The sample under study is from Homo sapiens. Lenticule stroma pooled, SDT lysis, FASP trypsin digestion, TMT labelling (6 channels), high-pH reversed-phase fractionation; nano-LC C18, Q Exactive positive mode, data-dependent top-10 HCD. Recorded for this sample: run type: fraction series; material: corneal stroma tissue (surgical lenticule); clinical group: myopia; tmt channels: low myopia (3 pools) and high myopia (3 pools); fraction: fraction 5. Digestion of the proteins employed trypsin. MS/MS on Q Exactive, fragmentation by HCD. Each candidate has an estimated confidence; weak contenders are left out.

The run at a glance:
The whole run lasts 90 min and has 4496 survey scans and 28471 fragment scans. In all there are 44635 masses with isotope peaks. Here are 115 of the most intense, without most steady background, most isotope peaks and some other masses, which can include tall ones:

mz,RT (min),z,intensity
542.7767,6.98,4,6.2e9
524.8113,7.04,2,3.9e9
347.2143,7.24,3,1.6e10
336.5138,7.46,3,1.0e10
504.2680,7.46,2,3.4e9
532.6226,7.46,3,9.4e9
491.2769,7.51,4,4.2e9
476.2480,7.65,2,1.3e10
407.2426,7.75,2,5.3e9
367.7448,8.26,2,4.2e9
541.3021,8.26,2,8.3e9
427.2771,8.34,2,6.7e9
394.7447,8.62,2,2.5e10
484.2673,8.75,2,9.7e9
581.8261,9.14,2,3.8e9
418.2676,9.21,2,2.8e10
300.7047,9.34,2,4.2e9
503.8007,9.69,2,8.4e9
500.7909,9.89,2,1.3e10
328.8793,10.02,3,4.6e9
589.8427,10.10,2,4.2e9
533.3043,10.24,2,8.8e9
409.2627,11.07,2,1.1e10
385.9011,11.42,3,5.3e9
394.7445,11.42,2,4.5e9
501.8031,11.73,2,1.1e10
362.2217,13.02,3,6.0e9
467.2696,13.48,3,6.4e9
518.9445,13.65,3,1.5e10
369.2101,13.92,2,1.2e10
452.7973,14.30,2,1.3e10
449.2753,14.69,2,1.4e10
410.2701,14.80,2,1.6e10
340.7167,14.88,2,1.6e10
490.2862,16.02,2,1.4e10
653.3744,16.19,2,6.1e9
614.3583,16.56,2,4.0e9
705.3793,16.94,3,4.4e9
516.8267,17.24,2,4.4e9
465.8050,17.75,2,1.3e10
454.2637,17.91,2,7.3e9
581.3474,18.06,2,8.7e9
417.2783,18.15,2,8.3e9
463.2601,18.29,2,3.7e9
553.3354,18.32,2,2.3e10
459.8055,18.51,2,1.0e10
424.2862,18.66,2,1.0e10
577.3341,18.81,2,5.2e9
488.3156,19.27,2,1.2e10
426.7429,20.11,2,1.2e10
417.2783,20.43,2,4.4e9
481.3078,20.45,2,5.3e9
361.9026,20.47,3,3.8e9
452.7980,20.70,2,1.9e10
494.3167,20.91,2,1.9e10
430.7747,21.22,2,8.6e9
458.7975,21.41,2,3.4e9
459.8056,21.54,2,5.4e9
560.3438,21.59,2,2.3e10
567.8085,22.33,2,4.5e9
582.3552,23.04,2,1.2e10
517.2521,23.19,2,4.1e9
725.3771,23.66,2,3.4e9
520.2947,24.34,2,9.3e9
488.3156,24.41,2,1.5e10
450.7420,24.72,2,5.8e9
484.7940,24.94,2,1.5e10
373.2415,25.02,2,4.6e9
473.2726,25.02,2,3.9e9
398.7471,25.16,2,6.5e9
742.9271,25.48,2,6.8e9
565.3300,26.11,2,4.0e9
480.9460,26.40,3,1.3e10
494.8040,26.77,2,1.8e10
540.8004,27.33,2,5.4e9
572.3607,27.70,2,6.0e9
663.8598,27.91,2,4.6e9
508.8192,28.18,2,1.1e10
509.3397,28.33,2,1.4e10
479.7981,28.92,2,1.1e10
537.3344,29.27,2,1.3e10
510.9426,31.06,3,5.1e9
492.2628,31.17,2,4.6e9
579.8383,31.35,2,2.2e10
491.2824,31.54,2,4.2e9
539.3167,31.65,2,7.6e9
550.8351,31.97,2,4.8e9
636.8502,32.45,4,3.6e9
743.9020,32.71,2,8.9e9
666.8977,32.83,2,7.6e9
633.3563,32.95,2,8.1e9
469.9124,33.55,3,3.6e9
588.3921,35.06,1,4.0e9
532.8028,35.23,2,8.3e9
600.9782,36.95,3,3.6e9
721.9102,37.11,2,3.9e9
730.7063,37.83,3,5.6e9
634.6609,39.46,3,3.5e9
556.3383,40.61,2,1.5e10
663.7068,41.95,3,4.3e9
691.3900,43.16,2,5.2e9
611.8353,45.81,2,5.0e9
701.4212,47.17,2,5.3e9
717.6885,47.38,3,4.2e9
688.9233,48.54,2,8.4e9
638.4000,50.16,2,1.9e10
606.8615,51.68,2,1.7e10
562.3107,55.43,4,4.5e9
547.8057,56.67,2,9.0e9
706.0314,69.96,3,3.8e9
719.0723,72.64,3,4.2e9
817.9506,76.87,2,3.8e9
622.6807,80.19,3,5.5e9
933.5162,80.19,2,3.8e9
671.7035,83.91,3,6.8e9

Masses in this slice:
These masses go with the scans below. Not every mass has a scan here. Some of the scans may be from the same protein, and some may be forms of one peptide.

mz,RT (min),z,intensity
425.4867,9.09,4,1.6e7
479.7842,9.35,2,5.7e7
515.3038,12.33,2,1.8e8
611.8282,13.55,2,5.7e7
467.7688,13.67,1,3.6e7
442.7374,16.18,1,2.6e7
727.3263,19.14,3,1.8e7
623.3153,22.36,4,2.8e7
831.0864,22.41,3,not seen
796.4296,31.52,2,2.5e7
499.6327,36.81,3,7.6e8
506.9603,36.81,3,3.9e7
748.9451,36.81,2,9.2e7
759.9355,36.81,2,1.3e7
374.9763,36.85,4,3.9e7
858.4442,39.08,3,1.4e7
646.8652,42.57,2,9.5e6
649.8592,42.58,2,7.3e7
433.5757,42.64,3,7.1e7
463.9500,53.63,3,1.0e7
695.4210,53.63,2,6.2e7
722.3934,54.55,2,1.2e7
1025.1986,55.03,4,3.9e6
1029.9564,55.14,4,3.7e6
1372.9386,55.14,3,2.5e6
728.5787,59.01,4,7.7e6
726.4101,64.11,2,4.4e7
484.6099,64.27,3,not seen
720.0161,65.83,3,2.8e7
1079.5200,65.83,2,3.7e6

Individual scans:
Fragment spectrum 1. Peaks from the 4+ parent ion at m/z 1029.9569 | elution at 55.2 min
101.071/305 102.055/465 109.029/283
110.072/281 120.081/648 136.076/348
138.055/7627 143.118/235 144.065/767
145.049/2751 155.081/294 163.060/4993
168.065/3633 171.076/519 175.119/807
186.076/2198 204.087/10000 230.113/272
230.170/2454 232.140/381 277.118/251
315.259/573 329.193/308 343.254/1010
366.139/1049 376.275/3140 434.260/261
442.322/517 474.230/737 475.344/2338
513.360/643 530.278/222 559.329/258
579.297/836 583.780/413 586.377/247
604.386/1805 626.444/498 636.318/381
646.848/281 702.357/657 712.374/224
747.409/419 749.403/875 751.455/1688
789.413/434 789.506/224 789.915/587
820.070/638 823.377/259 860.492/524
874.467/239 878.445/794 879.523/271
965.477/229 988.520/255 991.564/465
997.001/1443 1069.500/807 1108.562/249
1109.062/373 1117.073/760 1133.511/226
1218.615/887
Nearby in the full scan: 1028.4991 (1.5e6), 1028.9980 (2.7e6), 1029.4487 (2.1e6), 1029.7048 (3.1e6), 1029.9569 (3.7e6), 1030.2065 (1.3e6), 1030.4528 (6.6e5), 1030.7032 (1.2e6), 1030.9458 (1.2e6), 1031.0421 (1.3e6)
Peptide call: [+229.1629]-FSDGLESNSSTQFEVK[+229.1629] with an N-glycan of about 1882 Da, composition not settled, taking the precursor as the M+2 isotope peak [0.90]
From: Complement C4-A (C4A, P0C0L4) (or a close relative)
Identified fragments: 376.275 (y1), 475.344 (y2), 604.386 (y3), 751.455 (y4), 579.297 (b3), 636.318 (b4), 749.403 (b5), 878.445 (b6), 965.477 (b7), 586.377 (y3-H2O), 138.055 (ox HexNAc fragment), 144.065 (ox HexNAc fragment), 168.065 (ox HexNAc-2H2O), 186.076 (ox HexNAc-H2O), 204.087 (ox HexNAc), 366.139 (ox HexHexNAc), 1117.073 (Y0²⁺), 1218.615 (Y1²⁺), 230.113 (int. TQ), 277.118 (int. FE), 101.071 (Imm-Q), 102.055 (Imm-E), 120.081 (Imm-F), 230.170 (tag ion)

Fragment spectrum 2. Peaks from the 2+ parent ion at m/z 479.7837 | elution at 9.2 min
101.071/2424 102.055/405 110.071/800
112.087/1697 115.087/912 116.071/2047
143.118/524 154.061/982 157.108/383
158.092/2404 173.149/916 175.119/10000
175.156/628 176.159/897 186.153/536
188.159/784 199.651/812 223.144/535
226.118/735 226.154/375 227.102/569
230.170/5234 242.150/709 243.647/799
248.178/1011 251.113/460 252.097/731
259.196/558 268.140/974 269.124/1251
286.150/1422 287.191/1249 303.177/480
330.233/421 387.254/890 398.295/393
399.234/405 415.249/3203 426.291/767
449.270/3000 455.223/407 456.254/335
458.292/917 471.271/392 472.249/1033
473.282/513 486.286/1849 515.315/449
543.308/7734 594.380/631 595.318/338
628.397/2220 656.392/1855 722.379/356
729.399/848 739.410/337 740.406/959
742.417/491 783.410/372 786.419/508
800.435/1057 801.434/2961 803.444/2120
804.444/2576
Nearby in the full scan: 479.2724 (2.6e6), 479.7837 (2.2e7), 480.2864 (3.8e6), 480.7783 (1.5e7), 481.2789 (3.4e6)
Peptide call: [+229.1629]-GQAGLQR [0.99]
From: Complement C4-A (C4A, P0C0L4) (or a close relative)
Identified fragments: 175.119 (y1), 303.177 (y2), 473.282 (y4), 287.191 (b1), 415.249 (b2), 486.286 (b3), 543.308 (b4), 656.392 (b5), 157.108 (y1-H2O), 158.092 (y1-NH3), 286.150 (y2-NH3), 399.234 (y3-NH3), 456.254 (y4-NH3), 259.196 (a1), 387.254 (a2), 458.292 (a3), 515.315 (a4), 628.397 (a5), 471.271 (precursor-NH3²⁺), 242.150 (int. LQ), 101.071 (Imm-Q), 112.087 (Imm-R-NH3), 230.170 (tag ion)

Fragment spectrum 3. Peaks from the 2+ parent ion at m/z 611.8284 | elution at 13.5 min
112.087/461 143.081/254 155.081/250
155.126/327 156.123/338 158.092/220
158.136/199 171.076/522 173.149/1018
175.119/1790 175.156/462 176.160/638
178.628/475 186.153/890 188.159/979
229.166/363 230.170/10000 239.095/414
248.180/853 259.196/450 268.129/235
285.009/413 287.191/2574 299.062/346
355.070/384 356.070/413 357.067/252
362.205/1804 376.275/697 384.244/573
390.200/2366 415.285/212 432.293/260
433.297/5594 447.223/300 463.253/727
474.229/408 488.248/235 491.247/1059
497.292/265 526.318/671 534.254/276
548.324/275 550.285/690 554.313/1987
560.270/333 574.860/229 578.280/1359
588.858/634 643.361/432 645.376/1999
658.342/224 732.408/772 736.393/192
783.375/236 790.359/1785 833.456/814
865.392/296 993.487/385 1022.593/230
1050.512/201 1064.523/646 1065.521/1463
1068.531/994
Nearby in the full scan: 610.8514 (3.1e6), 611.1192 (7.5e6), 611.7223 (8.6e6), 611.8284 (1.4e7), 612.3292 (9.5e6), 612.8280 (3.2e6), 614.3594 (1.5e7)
Peptide call: [+229.1629]-C[+57.0215]TSPDGK[+229.1629] [0.99]
From: Integrin beta-like protein 1 (ITGBL1, O95965)
Identified fragments: 376.275 (y1), 433.297 (y2), 548.324 (y3), 645.376 (y4), 732.408 (y5), 833.456 (y6), 390.200 (b1), 491.247 (b2), 578.280 (b3), 790.359 (b5), 415.285 (y2-H2O), 560.270 (b3-H2O), 362.205 (a1), 463.253 (a2), 550.285 (a3), 230.170 (tag ion)

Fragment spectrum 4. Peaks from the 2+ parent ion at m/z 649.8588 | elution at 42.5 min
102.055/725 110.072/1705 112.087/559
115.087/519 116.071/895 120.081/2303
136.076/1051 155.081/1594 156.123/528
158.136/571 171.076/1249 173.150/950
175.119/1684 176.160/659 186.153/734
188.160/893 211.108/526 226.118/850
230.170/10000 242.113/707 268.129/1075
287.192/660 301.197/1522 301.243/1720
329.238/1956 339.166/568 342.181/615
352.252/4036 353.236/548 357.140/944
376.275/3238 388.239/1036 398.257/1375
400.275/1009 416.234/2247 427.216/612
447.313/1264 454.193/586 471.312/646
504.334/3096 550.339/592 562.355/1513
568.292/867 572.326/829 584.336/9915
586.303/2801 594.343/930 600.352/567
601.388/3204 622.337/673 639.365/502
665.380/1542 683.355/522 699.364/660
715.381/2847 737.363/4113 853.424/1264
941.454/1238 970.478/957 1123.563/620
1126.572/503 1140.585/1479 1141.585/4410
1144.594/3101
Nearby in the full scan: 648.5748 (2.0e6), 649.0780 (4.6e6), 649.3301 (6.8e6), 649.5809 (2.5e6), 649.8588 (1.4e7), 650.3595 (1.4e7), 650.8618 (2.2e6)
Peptide call: [+229.1629]-VAAEDWK[+229.1629] with a sodium ion in place of a proton (+21.982 Da) (unlocalised) [0.90]
From: Immunoglobulin heavy constant alpha 1 (IGHA1, P01876) (or a close relative)
Identified fragments: 376.275 (y1), 562.355 (y2), 699.364 (y3), 970.478 (y6), 329.238 (b1), 400.275 (b2), 471.312 (b3), 600.352 (b4), 737.363 (b5), 301.243 (a1), 102.055 (Imm-E), 230.170 (tag ion)

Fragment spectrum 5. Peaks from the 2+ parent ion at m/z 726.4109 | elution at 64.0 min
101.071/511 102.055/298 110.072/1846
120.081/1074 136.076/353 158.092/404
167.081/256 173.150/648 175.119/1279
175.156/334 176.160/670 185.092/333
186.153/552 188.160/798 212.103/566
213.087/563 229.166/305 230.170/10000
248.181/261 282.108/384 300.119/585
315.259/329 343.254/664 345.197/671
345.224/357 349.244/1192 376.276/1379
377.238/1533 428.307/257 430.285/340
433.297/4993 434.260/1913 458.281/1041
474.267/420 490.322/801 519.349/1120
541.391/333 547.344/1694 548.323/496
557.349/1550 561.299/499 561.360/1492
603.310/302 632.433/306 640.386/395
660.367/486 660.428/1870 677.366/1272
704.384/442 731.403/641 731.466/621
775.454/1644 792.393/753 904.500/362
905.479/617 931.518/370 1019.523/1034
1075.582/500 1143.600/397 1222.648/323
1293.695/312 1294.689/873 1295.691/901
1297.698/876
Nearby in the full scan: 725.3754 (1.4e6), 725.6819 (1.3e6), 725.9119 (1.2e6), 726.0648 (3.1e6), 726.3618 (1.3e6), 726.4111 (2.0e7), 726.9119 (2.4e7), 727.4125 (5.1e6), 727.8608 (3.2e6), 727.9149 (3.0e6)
Peptide call: [+229.1629]-FGLLDEDGK[+229.1629] [0.99]
From: Complement C4-A (C4A, P0C0L4) (or a close relative)
Identified fragments: 376.276 (y1), 433.297 (y2), 548.323 (y3), 677.366 (y4), 792.393 (y5), 905.479 (y6), 1075.582 (y8), 377.238 (b1), 434.260 (b2), 547.344 (b3), 660.428 (b4), 775.454 (b5), 904.500 (b6), 1019.523 (b7), 349.244 (a1), 519.349 (a3), 632.433 (a4), 102.055 (Imm-E), 120.081 (Imm-F), 230.170 (tag ion)

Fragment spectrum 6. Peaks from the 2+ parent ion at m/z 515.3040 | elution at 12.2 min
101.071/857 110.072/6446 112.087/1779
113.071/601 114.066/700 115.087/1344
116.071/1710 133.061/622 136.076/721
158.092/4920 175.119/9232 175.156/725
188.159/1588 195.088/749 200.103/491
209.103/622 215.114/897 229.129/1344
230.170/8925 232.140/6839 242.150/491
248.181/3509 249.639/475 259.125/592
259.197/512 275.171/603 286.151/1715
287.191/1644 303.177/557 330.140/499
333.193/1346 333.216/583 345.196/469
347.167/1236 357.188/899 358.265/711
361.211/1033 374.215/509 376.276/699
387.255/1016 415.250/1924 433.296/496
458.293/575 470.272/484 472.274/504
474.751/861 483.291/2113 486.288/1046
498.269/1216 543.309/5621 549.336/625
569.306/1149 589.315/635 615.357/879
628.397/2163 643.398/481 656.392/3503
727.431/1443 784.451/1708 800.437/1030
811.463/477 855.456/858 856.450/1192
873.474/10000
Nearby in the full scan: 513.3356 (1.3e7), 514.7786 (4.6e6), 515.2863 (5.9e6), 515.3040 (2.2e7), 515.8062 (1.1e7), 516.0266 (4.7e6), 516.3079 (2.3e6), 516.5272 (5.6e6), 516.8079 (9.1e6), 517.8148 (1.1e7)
Relative to scan 2, this peptide measures about 71.04 Da heavier. Shared peaks include scan 2's b1, b2, b3, b4 and b5. Shifted by that mass: scan 2's y2 to 374.215 (y3 here).
Peptide call: [+229.1629]-GQAGLQRA [0.99]
From: Complement C4-A (C4A, P0C0L4) (or a close relative)
Identified fragments: 374.215 (y3), 615.357 (y6), 287.191 (b1), 415.250 (b2), 486.288 (b3), 543.309 (b4), 656.392 (b5), 784.451 (b6), 229.129 (y2-NH3), 357.188 (y3-NH3), 470.272 (y4-NH3), 259.197 (a1), 387.255 (a2), 458.293 (a3), 628.397 (a5), 101.071 (Imm-Q), 112.087 (Imm-R-NH3), 230.170 (tag ion)

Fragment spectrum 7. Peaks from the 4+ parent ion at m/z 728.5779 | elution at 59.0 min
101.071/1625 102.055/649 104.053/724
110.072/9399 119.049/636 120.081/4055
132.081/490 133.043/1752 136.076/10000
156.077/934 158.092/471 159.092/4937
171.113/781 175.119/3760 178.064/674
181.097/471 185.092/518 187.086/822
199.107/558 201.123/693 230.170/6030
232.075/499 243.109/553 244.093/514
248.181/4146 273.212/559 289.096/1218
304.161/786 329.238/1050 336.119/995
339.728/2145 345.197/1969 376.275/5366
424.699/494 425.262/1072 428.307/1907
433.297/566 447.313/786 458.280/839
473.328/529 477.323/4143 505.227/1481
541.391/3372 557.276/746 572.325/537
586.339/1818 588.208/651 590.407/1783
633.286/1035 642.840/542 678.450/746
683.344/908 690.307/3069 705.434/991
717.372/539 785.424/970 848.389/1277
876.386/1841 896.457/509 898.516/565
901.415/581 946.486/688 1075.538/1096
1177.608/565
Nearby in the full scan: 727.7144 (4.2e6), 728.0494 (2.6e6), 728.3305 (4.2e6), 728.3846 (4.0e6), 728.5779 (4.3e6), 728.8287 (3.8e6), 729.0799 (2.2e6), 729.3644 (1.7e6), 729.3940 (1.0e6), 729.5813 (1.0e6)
Peptide call: [+229.1629]-C[+57.0215]DQGWYGDAC[+57.0215]QYPTNC[+57.0215]DLTK[+229.1629] picked at isotope +1 [0.90]
From: Integrin beta-like protein 1 (ITGBL1, O95965)
Identified fragments: 376.275 (y1), 477.323 (y2), 590.407 (y3), 705.434 (y4), 1177.608 (y8), 505.227 (b2), 633.286 (b3), 690.307 (b4), 876.386 (b5), 848.389 (a5), 244.093 (int. GDA), 336.119 (int. YGD), 588.208 (int. PTNC[+57.0215]D), 101.071 (Imm-Q), 133.043 (Imm-C(cam)), 136.076 (Imm-Y), 159.092 (Imm-W), 230.170 (tag ion)

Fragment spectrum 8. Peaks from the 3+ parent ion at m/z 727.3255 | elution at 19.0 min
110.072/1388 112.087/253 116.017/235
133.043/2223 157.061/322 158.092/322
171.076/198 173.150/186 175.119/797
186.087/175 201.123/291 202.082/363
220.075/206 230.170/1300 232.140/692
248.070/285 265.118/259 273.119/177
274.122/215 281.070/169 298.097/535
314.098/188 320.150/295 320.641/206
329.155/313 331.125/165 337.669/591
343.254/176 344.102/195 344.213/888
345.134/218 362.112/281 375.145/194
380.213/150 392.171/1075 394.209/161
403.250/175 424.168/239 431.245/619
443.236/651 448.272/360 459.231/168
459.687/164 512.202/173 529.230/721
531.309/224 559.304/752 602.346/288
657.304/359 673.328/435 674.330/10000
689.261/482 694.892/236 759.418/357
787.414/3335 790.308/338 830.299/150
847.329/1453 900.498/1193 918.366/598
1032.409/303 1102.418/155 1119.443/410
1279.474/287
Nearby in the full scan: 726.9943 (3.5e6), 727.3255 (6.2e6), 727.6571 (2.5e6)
Peptide call: [+229.1629]-NSQDIIC[+57.0215]SNAGTC[+57.0215]HC[+57.0215]GR picked at isotope +1 [0.99]
From: Integrin beta-like protein 1 (ITGBL1, O95965)
Identified fragments: 175.119 (y1), 232.140 (y2), 392.171 (y3), 529.230 (y4), 265.118 (y4²⁺), 689.261 (y5), 345.134 (y5²⁺), 790.308 (y6), 847.329 (y7), 424.168 (y7²⁺), 918.366 (y8), 459.687 (y8²⁺), 1032.409 (y9), 1119.443 (y10), 1279.474 (y11), 344.213 (b1), 431.245 (b2), 559.304 (b3), 674.330 (b4), 787.414 (b5), 900.498 (b6), 158.092 (y1-NH3), 375.145 (y3-NH3), 512.202 (y4-NH3), 830.299 (y7-NH3), 1102.418 (y10-NH3), 657.304 (b4-NH3), 403.250 (a2), 531.309 (a3), 759.418 (a5), 186.087 (int. NA), 202.082 (int. SN), 220.075 (int. C[+57.0215]S-CO), 248.070 (int. C[+57.0215]S), 273.119 (int. SNA), 274.122 (int. IC[+57.0215]), 298.097 (int. C[+57.0215]H), 331.125 (int. SQD), 344.102 (int. C[+57.0215]SN-H2O), 362.112 (int. C[+57.0215]SN), 110.072 (Imm-H), 112.087 (Imm-R-NH3), 133.043 (Imm-C(cam)), 230.170 (tag ion)

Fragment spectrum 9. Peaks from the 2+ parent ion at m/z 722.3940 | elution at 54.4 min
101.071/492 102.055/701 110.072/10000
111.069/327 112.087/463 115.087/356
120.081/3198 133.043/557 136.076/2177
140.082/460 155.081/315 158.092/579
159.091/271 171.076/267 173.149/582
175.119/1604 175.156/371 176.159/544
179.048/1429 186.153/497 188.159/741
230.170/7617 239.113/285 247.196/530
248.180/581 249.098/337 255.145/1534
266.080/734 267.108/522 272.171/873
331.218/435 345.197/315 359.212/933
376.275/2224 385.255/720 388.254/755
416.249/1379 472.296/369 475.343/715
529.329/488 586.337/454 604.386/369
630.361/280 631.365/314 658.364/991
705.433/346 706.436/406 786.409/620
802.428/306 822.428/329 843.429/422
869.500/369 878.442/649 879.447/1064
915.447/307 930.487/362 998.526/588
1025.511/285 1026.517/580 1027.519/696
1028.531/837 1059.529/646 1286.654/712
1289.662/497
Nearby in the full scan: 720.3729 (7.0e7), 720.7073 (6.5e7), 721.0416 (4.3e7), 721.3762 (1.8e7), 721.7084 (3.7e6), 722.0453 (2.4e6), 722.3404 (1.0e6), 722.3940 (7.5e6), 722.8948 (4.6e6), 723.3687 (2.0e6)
Peptide call: [+229.1629]-WLQ[+0.9840]GSQELPR [0.99]
From: Immunoglobulin heavy constant alpha 1 (IGHA1, P01876) (or a close relative)
Identified fragments: 175.119 (y1), 272.171 (y2), 385.255 (y3), 786.409 (y7), 915.447 (y8), 1028.531 (y9), 416.249 (b1), 529.329 (b2), 802.428 (b5), 930.487 (b6), 1059.529 (b7), 158.092 (y1-NH3), 255.145 (y2-NH3), 388.254 (a1), 101.071 (Imm-Q), 102.055 (Imm-E), 112.087 (Imm-R-NH3), 159.091 (Imm-W), 230.170 (tag ion)

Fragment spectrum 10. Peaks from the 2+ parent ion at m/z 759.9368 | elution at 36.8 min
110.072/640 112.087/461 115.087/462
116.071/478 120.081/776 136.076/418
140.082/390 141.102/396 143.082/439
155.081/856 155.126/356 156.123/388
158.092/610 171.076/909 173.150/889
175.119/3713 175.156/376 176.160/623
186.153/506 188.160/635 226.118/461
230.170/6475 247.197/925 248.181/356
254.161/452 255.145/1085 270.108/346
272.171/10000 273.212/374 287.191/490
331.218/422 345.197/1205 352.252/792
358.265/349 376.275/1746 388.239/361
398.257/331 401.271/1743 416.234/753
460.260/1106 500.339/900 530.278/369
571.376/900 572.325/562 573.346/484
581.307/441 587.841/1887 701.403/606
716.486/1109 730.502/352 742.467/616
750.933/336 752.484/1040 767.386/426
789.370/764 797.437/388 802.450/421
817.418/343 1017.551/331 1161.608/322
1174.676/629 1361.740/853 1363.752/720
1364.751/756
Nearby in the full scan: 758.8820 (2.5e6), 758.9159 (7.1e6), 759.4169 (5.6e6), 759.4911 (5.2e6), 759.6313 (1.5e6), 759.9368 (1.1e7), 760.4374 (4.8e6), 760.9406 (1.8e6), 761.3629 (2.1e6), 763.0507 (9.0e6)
Peptide call: [+229.1629]-DHAVDLIQK[+229.1629] + a sodium ion in place of a proton (+21.982 Da) (site open) [0.15]; [+229.1629]-DATRARLPAYR [0.10]
Different peptides fit this precursor.
From: Complement C4-A (C4A, P0C0L4) (or a close relative), if the peptide is right
Identified fragments (top candidate): 376.275 (y1), 730.502 (y4), 1174.676 (y8), 587.841 (y8²⁺), 345.197 (b1), 789.370 (b5), 358.265 (y1-H2O), 750.933 (precursor-H2O²⁺), 110.072 (Imm-H), 230.170 (tag ion)

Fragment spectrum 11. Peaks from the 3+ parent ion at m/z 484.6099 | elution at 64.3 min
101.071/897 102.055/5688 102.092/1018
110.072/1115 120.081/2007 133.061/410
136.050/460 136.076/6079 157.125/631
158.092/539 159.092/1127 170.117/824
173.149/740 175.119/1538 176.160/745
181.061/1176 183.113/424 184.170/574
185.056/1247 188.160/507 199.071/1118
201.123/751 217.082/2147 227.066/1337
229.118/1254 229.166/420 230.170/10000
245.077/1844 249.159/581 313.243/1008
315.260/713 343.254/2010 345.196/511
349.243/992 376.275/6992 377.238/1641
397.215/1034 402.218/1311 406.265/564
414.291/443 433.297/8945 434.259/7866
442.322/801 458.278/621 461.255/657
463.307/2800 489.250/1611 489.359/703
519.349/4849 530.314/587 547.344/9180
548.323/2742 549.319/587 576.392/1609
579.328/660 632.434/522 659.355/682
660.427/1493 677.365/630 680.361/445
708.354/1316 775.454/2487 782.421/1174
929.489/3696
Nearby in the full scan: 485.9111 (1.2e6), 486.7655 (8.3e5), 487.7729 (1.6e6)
The same neutral mass as scan 5, in a different charge state and at about the same time. The peaks in common include scan 5's b2, b3, b4, b5, y1, y2, y3 and y4.
Peptide call: [+229.1629]-FGLLDEDGK[+229.1629] [0.99]
From: Complement C4-A (C4A, P0C0L4) (or a close relative)
Identified fragments: 376.275 (y1), 433.297 (y2), 548.323 (y3), 677.365 (y4), 377.238 (b1), 434.259 (b2), 547.344 (b3), 660.427 (b4), 775.454 (b5), 530.314 (y3-H2O), 659.355 (y4-H2O), 349.243 (a1), 406.265 (a2), 519.349 (a3), 632.434 (a4), 201.123 (int. LD-CO), 217.082 (int. DE-CO), 227.066 (int. DE-H2O), 229.118 (int. LD), 245.077 (int. DE), 102.055 (Imm-E), 120.081 (Imm-F), 230.170 (tag ion)

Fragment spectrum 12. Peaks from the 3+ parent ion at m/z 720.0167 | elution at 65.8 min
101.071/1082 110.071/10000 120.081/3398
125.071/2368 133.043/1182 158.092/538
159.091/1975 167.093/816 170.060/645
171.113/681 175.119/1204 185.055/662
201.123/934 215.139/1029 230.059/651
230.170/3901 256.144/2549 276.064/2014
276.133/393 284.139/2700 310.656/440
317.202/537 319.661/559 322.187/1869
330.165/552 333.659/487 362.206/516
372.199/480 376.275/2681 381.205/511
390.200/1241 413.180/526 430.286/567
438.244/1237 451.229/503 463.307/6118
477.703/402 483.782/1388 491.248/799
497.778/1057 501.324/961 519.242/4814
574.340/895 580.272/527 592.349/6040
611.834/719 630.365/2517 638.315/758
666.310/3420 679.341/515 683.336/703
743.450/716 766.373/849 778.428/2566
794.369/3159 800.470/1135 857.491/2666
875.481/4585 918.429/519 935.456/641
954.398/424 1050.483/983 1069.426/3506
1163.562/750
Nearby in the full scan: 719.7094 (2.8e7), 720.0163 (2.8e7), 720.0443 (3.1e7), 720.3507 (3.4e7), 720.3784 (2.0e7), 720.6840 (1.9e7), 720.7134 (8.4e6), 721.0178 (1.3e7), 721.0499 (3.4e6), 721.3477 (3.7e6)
Peptide call: [+229.1629]-C[+57.0215]EFQC[+57.0215]DITPWESK[+229.1629] [0.99]
From: Integrin beta-like protein 1 (ITGBL1, O95965)
Identified fragments: 376.275 (y1), 463.307 (y2), 592.349 (y3), 778.428 (y4), 875.481 (y5), 438.244 (y5²⁺), 390.200 (b1), 519.242 (b2), 666.310 (b3), 794.369 (b4), 954.398 (b5), 1069.426 (b6), 574.340 (y3-H2O), 381.205 (y4-NH3²⁺), 362.206 (a1), 491.248 (a2), 638.315 (a3), 766.373 (a4), 215.139 (int. IT), 256.144 (int. PW-CO), 276.064 (int. C[+57.0215]D), 276.133 (int. FQ), 284.139 (int. PW), 330.165 (int. DIT), 413.180 (int. PWE), 101.071 (Imm-Q), 120.081 (Imm-F), 133.043 (Imm-C(cam)), 159.091 (Imm-W), 230.170 (tag ion)
Likely interfering peptide: [+229.1629]-SLAELGGHLDQQVEEFR/3 at m/z 719.71, with 175.119 (y1), 322.187 (y2), 430.286 (b2), 451.229 (y3), 501.324 (b3), 580.272 (y4), 630.365 (b4), 679.341 (y5), 743.450 (b5), 800.470 (b6), 857.491 (b7), 935.456 (y7), 1050.483 (y8), 1163.562 (y9)

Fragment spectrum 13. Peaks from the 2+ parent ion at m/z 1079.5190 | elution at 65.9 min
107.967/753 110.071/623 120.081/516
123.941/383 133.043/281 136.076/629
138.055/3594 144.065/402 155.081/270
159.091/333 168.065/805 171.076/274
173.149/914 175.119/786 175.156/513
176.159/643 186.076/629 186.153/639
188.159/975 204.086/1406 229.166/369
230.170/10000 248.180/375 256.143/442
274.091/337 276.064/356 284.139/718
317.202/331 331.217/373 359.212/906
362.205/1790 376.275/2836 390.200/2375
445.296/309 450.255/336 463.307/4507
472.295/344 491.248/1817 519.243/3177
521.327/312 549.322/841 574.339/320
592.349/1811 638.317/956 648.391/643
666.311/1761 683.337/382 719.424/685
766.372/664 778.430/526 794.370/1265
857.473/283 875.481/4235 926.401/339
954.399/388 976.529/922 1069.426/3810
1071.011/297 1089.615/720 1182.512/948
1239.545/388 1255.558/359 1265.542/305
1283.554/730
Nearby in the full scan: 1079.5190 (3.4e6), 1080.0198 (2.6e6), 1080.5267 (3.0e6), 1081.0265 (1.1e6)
The same neutral mass as scan 12, at another charge and at about the same time. Shared peaks include scan 12's b4, b5, b6, y1, y2, y3, y4 and y5.
Peptide call: [+229.1629]-C[+57.0215]EFQC[+57.0215]DITPWESK[+229.1629] [0.99]
From: Integrin beta-like protein 1 (ITGBL1, O95965)
Identified fragments: 376.275 (y1), 463.307 (y2), 592.349 (y3), 778.430 (y4), 875.481 (y5), 976.529 (y6), 1089.615 (y7), 390.200 (b1), 519.243 (b2), 666.311 (b3), 794.370 (b4), 954.399 (b5), 1069.426 (b6), 1182.512 (b7), 1283.554 (b8), 445.296 (y2-H2O), 574.339 (y3-H2O), 857.473 (y5-H2O), 1265.542 (b8-H2O), 362.205 (a1), 491.248 (a2), 638.317 (a3), 766.372 (a4), 926.401 (a5), 1255.558 (a8), 1071.011 (precursor-NH3²⁺), 256.143 (int. PW-CO), 276.064 (int. C[+57.0215]D), 284.139 (int. PW), 120.081 (Imm-F), 133.043 (Imm-C(cam)), 159.091 (Imm-W), 230.170 (tag ion)

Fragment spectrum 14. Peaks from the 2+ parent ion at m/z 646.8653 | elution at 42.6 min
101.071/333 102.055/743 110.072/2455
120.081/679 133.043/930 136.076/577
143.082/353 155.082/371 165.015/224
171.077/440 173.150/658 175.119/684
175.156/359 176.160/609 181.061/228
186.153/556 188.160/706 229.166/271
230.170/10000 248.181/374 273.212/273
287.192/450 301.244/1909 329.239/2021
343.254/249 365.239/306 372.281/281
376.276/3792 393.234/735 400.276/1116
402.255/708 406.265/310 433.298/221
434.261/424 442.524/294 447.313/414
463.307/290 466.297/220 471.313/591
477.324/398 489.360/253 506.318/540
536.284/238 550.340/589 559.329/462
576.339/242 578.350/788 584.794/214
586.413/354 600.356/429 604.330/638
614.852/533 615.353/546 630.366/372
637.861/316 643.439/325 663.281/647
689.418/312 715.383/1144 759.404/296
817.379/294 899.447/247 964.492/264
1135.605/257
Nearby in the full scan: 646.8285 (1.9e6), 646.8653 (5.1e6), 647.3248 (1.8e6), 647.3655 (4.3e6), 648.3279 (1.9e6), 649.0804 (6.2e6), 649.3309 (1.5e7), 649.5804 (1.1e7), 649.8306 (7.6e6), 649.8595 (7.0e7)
Against scan 4, the neutral mass is about 5.99 Da lighter. The peaks in common include scan 4's b1, b2, b3, b4 and y1. Moved by the same mass: that scan's y6 to 964.492.
Peptide call: [+229.1629]-VAAEDW[+15.9949]K[+229.1629] [0.90]
From: Immunoglobulin heavy constant alpha 1 (IGHA1, P01876) (or a close relative)
Identified fragments: 376.276 (y1), 578.350 (y2), 964.492 (y6), 329.239 (b1), 400.276 (b2), 471.313 (b3), 600.356 (b4), 715.383 (b5), 899.447 (b6-H2O), 301.244 (a1), 372.281 (a2), 637.861 (precursor-H2O²⁺), 102.055 (Imm-E), 230.170 (tag ion)

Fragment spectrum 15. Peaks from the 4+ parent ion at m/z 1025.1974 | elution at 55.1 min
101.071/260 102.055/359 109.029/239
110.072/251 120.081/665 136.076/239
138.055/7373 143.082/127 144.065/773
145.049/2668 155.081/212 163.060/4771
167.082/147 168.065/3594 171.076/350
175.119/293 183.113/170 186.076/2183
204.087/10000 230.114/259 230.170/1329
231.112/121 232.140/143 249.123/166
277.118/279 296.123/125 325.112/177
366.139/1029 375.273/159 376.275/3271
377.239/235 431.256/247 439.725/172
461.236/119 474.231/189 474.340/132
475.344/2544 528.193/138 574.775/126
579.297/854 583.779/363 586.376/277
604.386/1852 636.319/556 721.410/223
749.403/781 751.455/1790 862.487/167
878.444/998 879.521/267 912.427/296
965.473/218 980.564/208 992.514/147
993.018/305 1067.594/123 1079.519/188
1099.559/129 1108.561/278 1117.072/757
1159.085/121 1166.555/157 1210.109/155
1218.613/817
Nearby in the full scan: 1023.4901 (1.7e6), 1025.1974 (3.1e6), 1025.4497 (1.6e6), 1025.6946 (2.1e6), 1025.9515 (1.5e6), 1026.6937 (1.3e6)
Peptide call: [+229.1629]-FSDGLESN[+1864.6342]SSTQFEVK[+229.1629] [0.90]
From: Complement C4-A (C4A, P0C0L4) (or a close relative)
Identified fragments: 376.275 (y1), 475.344 (y2), 604.386 (y3), 751.455 (y4), 879.521 (y5), 980.564 (y6), 1067.594 (y7), 377.239 (b1), 579.297 (b3), 636.319 (b4), 749.403 (b5), 878.444 (b6), 965.473 (b7), 1079.519 (b8), 1166.555 (b9), 586.376 (y3-H2O), 862.487 (y5-NH3), 431.256 (y5-H2O²⁺), 721.410 (a5), 138.055 (ox HexNAc fragment), 144.065 (ox HexNAc fragment), 168.065 (ox HexNAc-2H2O), 186.076 (ox HexNAc-H2O), 204.087 (ox HexNAc), 366.139 (ox HexHexNAc), 528.193 (ox Hex2HexNAc), 1117.072 (Y0²⁺), 1218.613 (Y1²⁺), 230.114 (int. TQ), 249.123 (int. FE-CO), 277.118 (int. FE), 101.071 (Imm-Q), 102.055 (Imm-E), 120.081 (Imm-F), 230.170 (tag ion)

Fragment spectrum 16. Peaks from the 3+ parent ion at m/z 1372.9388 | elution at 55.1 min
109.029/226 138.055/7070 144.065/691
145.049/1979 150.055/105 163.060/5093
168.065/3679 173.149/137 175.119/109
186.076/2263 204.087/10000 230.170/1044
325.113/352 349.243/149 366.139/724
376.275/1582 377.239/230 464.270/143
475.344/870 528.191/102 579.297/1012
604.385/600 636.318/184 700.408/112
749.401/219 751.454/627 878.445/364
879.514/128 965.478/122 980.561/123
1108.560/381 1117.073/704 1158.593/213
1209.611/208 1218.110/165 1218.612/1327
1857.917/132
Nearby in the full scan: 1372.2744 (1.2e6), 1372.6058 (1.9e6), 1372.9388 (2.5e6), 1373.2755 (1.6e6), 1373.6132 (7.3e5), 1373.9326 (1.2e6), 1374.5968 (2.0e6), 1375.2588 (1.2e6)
Peptide call: [+229.1629]-FSDGLESNSSTQFEVK[+229.1629] with an N-glycan of about 1882 Da, composition not settled, taking the precursor as the M+2 isotope peak [0.90]
From: Complement C4-A (C4A, P0C0L4) (or a close relative)
Identified fragments: 376.275 (y1), 475.344 (y2), 604.385 (y3), 751.454 (y4), 879.514 (y5), 980.561 (y6), 377.239 (b1), 464.270 (b2), 579.297 (b3), 636.318 (b4), 749.401 (b5), 878.445 (b6), 965.478 (b7), 349.243 (a1), 138.055 (ox HexNAc fragment), 144.065 (ox HexNAc fragment), 168.065 (ox HexNAc-2H2O), 186.076 (ox HexNAc-H2O), 204.087 (ox HexNAc), 366.139 (ox HexHexNAc), 528.191 (ox Hex2HexNAc), 1117.073 (Y0²⁺), 1218.612 (Y1²⁺), 230.170 (tag ion)

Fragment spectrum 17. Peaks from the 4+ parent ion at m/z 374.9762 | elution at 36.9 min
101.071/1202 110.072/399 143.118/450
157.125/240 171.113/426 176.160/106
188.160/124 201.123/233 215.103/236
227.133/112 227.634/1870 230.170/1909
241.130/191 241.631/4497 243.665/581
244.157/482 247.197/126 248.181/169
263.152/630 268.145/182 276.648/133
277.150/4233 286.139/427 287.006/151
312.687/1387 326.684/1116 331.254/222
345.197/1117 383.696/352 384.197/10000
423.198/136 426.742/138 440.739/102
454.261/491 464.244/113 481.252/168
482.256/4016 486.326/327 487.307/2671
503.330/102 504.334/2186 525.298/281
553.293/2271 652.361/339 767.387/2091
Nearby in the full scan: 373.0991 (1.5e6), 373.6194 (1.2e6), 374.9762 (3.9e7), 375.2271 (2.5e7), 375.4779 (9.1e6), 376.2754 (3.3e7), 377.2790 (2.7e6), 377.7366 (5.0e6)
Peptide call: [+229.1629]-DHAVDLIQK[+229.1629] [0.99]
From: Complement C4-A (C4A, P0C0L4) (or a close relative)
Identified fragments: 504.334 (y2), 345.197 (b1), 482.256 (b2), 241.631 (b2²⁺), 553.293 (b3), 277.150 (b3²⁺), 652.361 (b4), 326.684 (b4²⁺), 767.387 (b5), 384.197 (b5²⁺), 440.739 (b6²⁺), 486.326 (y2-H2O), 487.307 (y2-NH3), 244.157 (y2-NH3²⁺), 464.244 (b2-H2O), 268.145 (b3-H2O²⁺), 454.261 (a2), 525.298 (a3), 143.118 (int. AV-CO), 171.113 (int. AV), 215.103 (int. VD), 286.139 (int. AVD), 423.198 (int. HAVD), 101.071 (Imm-Q), 110.072 (Imm-H), 230.170 (tag ion)

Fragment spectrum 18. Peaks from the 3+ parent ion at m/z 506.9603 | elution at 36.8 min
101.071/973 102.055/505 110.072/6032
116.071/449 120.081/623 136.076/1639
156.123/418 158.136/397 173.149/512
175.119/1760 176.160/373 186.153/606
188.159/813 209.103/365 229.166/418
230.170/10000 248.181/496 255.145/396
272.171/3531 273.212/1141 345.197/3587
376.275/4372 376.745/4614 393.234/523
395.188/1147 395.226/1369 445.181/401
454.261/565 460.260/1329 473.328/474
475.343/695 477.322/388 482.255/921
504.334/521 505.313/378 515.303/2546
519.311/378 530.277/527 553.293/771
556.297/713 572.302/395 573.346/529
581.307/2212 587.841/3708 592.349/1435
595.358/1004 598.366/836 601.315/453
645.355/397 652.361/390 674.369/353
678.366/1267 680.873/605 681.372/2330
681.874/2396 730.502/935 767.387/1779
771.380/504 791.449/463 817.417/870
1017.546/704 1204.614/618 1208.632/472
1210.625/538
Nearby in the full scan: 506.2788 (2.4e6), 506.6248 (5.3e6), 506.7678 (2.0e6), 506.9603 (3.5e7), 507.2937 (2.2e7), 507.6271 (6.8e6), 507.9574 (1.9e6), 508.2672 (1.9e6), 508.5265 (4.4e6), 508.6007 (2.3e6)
Relative to scan 17, this peptide measures about 21.98 Da heavier. Recurring here: scan 17's b1, b2, b3, b4 and y2. Shifted by that mass, divided by the ion's charge: that scan's b5²⁺ to 395.188.
Peptide call: [+229.1629]-DHAVDLIQK[+229.1629], carrying a sodium ion in place of a proton (+21.982 Da) at an undetermined site [0.90]
From: Complement C4-A (C4A, P0C0L4) (or a close relative)
Identified fragments: 376.275 (y1), 504.334 (y2), 730.502 (y4), 519.311 (y7²⁺), 587.841 (y8²⁺), 345.197 (b1), 482.255 (b2), 553.293 (b3), 652.361 (b4), 395.188 (b5²⁺), 572.302 (b8²⁺), 454.261 (a2), 445.181 (int. HAVD[+21.9819]), 101.071 (Imm-Q), 110.072 (Imm-H), 230.170 (tag ion)

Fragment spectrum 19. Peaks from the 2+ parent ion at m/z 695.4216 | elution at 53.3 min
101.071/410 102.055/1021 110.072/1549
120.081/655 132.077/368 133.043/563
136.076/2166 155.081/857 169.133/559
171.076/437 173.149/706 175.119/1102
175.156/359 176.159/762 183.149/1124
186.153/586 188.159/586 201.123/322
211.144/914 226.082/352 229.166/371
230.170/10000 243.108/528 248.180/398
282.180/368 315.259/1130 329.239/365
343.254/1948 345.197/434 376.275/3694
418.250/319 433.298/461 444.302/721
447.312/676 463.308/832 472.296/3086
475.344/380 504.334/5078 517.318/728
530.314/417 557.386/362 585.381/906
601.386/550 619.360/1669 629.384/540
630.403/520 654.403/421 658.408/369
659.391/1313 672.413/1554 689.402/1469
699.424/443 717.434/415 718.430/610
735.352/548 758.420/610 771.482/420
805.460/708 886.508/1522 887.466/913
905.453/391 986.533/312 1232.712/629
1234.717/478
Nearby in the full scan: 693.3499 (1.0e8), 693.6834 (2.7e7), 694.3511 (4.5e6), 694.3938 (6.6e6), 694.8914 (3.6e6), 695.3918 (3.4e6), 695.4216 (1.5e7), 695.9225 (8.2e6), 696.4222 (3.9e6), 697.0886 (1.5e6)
Peptide call: [+229.1629]-LELSVDGAK[+229.1629] [0.99]
From: Complement C4-A (C4A, P0C0L4) (or a close relative)
Identified fragments: 376.275 (y1), 447.312 (y2), 504.334 (y3), 619.360 (y4), 718.430 (y5), 805.460 (y6), 343.254 (b1), 472.296 (b2), 585.381 (b3), 672.413 (b4), 771.482 (b5), 886.508 (b6), 654.403 (b4-H2O), 315.259 (a1), 444.302 (a2), 557.386 (a3), 102.055 (Imm-E), 230.170 (tag ion)

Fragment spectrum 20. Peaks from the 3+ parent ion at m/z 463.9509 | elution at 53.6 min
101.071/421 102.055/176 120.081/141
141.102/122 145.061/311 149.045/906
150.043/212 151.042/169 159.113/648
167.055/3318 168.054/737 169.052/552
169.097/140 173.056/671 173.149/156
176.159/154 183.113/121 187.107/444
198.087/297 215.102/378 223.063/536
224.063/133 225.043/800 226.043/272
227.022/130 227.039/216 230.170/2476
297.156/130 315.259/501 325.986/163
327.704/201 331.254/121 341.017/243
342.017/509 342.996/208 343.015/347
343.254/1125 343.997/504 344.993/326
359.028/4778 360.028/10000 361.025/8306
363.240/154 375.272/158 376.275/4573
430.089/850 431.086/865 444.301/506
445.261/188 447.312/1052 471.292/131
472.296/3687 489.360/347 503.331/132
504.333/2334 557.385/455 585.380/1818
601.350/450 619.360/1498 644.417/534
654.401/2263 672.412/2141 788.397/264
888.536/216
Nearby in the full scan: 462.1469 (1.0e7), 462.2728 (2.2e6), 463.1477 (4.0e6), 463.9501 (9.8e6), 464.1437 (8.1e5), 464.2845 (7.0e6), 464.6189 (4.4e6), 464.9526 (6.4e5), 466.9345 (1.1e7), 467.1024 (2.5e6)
Same neutral mass as scan 19, in a different charge state and at about the same time. The peaks in common include scan 19's b1, b2, b3, b4, y1, y2, y3 and y4.
Peptide call: [+229.1629]-LELSVDGAK[+229.1629] [0.99]
From: Complement C4-A (C4A, P0C0L4) (or a close relative)
Identified fragments: 376.275 (y1), 447.312 (y2), 504.333 (y3), 619.360 (y4), 343.254 (b1), 472.296 (b2), 585.380 (b3), 672.412 (b4), 601.350 (y4-H2O), 654.401 (b4-H2O), 315.259 (a1), 444.301 (a2), 557.385 (a3), 644.417 (a4), 102.055 (Imm-E), 230.170 (tag ion)

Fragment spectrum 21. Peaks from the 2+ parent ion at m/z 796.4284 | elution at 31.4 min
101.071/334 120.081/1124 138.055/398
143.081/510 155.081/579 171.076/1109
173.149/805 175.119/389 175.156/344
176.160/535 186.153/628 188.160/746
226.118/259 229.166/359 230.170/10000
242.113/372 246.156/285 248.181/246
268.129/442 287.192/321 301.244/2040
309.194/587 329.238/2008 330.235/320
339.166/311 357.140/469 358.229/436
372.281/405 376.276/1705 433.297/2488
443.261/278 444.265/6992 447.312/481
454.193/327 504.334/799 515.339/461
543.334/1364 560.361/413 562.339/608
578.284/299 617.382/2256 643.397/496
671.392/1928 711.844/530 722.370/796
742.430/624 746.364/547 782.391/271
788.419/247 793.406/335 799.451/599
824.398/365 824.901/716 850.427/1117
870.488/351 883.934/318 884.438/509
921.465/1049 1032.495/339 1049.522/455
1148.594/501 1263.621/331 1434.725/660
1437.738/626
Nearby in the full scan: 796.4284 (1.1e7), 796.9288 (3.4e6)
Peptide call: [+229.1629]-VDVQAGAC[+57.0215]EGK[+229.1629] [0.99]
From: Complement C4-A (C4A, P0C0L4) (or a close relative)
Identified fragments: 376.276 (y1), 433.297 (y2), 562.339 (y3), 722.370 (y4), 793.406 (y5), 850.427 (y6), 921.465 (y7), 1049.522 (y8), 1148.594 (y9), 1263.621 (y10), 329.238 (b1), 444.265 (b2), 543.334 (b3), 671.392 (b4), 742.430 (b5), 799.451 (b6), 870.488 (b7), 1032.495 (y8-NH3), 301.244 (a1), 515.339 (a3), 643.397 (a4), 101.071 (Imm-Q), 230.170 (tag ion)

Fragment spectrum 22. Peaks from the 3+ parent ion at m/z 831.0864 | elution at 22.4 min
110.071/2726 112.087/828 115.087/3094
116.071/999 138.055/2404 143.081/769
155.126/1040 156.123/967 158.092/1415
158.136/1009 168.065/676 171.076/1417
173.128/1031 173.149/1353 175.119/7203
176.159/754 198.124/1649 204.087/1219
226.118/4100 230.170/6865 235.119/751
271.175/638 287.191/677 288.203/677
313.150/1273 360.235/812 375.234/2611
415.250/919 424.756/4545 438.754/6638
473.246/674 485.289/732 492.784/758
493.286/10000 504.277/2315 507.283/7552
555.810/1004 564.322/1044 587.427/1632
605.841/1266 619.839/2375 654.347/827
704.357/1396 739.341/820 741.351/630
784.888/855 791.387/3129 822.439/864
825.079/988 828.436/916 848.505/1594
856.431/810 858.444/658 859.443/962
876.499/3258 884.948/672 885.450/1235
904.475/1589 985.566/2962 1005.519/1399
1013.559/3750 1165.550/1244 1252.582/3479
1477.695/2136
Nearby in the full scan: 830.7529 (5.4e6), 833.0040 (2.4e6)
Peptide call: [+229.1629]-K[+229.1629]C[+57.0215]EHPQSC[+57.0215]TLSAEESIR picked at isotope +1 [0.99]
From: Integrin beta-like protein 1 (ITGBL1, O95965)
Identified fragments: 175.119 (y1), 288.203 (y2), 375.234 (y3), 504.277 (y4), 704.357 (y6), 791.387 (y7), 904.475 (y8), 1005.519 (y9), 1165.550 (y10), 1252.582 (y11), 1477.695 (y13), 587.427 (b1), 876.499 (b3), 438.754 (b3²⁺), 1013.559 (b4), 507.283 (b4²⁺), 555.810 (b5²⁺), 619.839 (b6²⁺), 158.092 (y1-NH3), 271.175 (y2-NH3), 654.347 (b7-H2O²⁺), 784.888 (b9-H2O²⁺), 884.948 (b11-H2O²⁺), 848.505 (a3), 985.566 (a4), 825.079 (precursor-NH3³⁺), 198.124 (int. PQ-CO), 226.118 (int. PQ), 235.119 (int. HP), 313.150 (int. PQS), 110.071 (Imm-H), 112.087 (Imm-R-NH3), 230.170 (tag ion), 885.450 (b11-H2O²⁺ isotope)

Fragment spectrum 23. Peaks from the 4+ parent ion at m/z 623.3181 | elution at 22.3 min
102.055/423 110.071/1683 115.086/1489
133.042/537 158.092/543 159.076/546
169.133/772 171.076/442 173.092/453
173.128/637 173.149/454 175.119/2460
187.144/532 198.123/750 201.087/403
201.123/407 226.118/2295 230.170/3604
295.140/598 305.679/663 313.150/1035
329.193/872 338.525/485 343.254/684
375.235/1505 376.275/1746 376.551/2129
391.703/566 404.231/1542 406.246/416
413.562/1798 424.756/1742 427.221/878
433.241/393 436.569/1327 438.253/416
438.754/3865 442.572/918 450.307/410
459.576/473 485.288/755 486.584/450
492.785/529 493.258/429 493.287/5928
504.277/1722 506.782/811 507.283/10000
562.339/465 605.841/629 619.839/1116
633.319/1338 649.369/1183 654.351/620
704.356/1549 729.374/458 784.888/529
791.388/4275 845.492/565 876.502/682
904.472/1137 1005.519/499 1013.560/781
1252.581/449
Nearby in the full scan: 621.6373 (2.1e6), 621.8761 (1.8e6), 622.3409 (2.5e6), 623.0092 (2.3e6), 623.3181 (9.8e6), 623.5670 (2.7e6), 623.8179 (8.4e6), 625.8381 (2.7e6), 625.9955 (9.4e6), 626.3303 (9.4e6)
Peptide call: [+229.1629]-K[+229.1629]C[+57.0215]EHPQSC[+57.0215]TLSAEESIR [0.99]
From: Integrin beta-like protein 1 (ITGBL1, O95965)
Identified fragments: 175.119 (y1), 375.235 (y3), 504.277 (y4), 633.319 (y5), 704.356 (y6), 791.388 (y7), 904.472 (y8), 1005.519 (y9), 1252.581 (y11), 876.502 (b3), 438.754 (b3²⁺), 1013.560 (b4), 507.283 (b4²⁺), 338.525 (b4³⁺), 619.839 (b6²⁺), 413.562 (b6³⁺), 442.572 (b7³⁺), 158.092 (y1-NH3), 654.351 (b7-H2O²⁺), 784.888 (b9-H2O²⁺), 159.076 (int. SA), 173.092 (int. AE-CO), 173.128 (int. LS-CO), 198.123 (int. PQ-CO), 201.087 (int. AE), 201.123 (int. LS), 226.118 (int. PQ), 295.140 (int. PQS-H2O), 313.150 (int. PQS), 102.055 (Imm-E), 110.071 (Imm-H), 133.042 (Imm-C(cam)), 230.170 (tag ion)

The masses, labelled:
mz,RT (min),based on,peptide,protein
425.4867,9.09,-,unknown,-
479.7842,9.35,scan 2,[+229.1629]-GQAGLQR,C4A (or a close relative)
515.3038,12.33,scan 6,[+229.1629]-GQAGLQRA,C4A (or a close relative)
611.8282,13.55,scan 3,[+229.1629]-C[+57.0215]TSPDGK[+229.1629],ITGBL1
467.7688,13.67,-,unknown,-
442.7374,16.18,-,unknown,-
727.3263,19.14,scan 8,[+229.1629]-NSQDIIC[+57.0215]SNAGTC[+57.0215]HC[+57.0215]GR picked at isotope +1,ITGBL1
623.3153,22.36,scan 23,[+229.1629]-K[+229.1629]C[+57.0215]EHPQSC[+57.0215]TLSAEESIR,ITGBL1
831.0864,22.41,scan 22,[+229.1629]-K[+229.1629]C[+57.0215]EHPQSC[+57.0215]TLSAEESIR picked at isotope +1,ITGBL1
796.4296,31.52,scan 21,[+229.1629]-VDVQAGAC[+57.0215]EGK[+229.1629],C4A (or a close relative)
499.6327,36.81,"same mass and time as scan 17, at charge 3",[+229.1629]-DHAVDLIQK[+229.1629],C4A (or a close relative)
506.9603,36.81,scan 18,[+229.1629]-DHAVDLIQK[+229.1629] with a sodium ion in place of a proton (+21.982 Da) (unlocalised),C4A (or a close relative)
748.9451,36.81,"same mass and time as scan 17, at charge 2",[+229.1629]-DHAVDLIQK[+229.1629],C4A (or a close relative)
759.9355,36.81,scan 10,"[+229.1629]-DHAVDLIQK[+229.1629] plus a sodium ion in place of a proton (+21.982 Da), site not determined (only a guess)","C4A (or a close relative), if the peptide is right"
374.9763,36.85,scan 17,[+229.1629]-DHAVDLIQK[+229.1629],C4A (or a close relative)
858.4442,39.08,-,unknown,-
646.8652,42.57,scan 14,[+229.1629]-VAAEDW[+15.9949]K[+229.1629],IGHA1 (or a close relative)
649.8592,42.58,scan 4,[+229.1629]-VAAEDWK[+229.1629] with a sodium ion in place of a proton (+21.982 Da); the site is not settled,IGHA1 (or a close relative)
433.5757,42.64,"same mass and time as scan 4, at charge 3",[+229.1629]-VAAEDWK[+229.1629] with a sodium ion in place of a proton (+21.982 Da) (unlocalised),IGHA1 (or a close relative)
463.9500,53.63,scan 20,[+229.1629]-LELSVDGAK[+229.1629],C4A (or a close relative)
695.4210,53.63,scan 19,[+229.1629]-LELSVDGAK[+229.1629],C4A (or a close relative)
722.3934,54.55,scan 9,[+229.1629]-WLQ[+0.9840]GSQELPR,IGHA1 (or a close relative)
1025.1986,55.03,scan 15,[+229.1629]-FSDGLESN[+1864.6342]SSTQFEVK[+229.1629],C4A (or a close relative)
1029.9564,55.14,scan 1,"[+229.1629]-FSDGLESNSSTQFEVK[+229.1629] with an N-glycan of about 1882 Da, composition not settled, taking the precursor as the M+2 isotope peak",C4A (or a close relative)
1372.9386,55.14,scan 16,"[+229.1629]-FSDGLESNSSTQFEVK[+229.1629] with an N-glycan of about 1882 Da, composition not settled, taking the precursor as the M+2 isotope peak",C4A (or a close relative)
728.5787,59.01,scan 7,[+229.1629]-C[+57.0215]DQGWYGDAC[+57.0215]QYPTNC[+57.0215]DLTK[+229.1629] picked at isotope +1,ITGBL1
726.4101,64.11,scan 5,[+229.1629]-FGLLDEDGK[+229.1629],C4A (or a close relative)
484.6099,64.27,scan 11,[+229.1629]-FGLLDEDGK[+229.1629],C4A (or a close relative)
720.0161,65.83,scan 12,[+229.1629]-C[+57.0215]EFQC[+57.0215]DITPWESK[+229.1629],ITGBL1
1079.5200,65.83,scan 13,[+229.1629]-C[+57.0215]EFQC[+57.0215]DITPWESK[+229.1629],ITGBL1

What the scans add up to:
- Scans 1, 2, 5, 6, 11, 15, 16, 17, 18, 19, 20 and 21: 7 peptides of Complement C4-A (C4A, P0C0L4). These scans cover residues 219-234, 284-292, 560-579, 750-757 and 1043-1051 of its 1744 residues. Each could also come from a close relative. Scan 10 may belong here too.
- Scans 3, 7, 8, 12, 13, 22 and 23: 5 peptides of Integrin beta-like protein 1 (ITGBL1, O95965). These scans cover residues 117-136, 145-161, 216-228, 231-237 and 309-325 of its 494 residues.
- Scans 4, 9 and 14: 2 peptides of Immunoglobulin heavy constant alpha 1 (IGHA1, P01876). These scans cover residues 264-273 and 300-306 of its 398 residues. Each could also come from a close relative.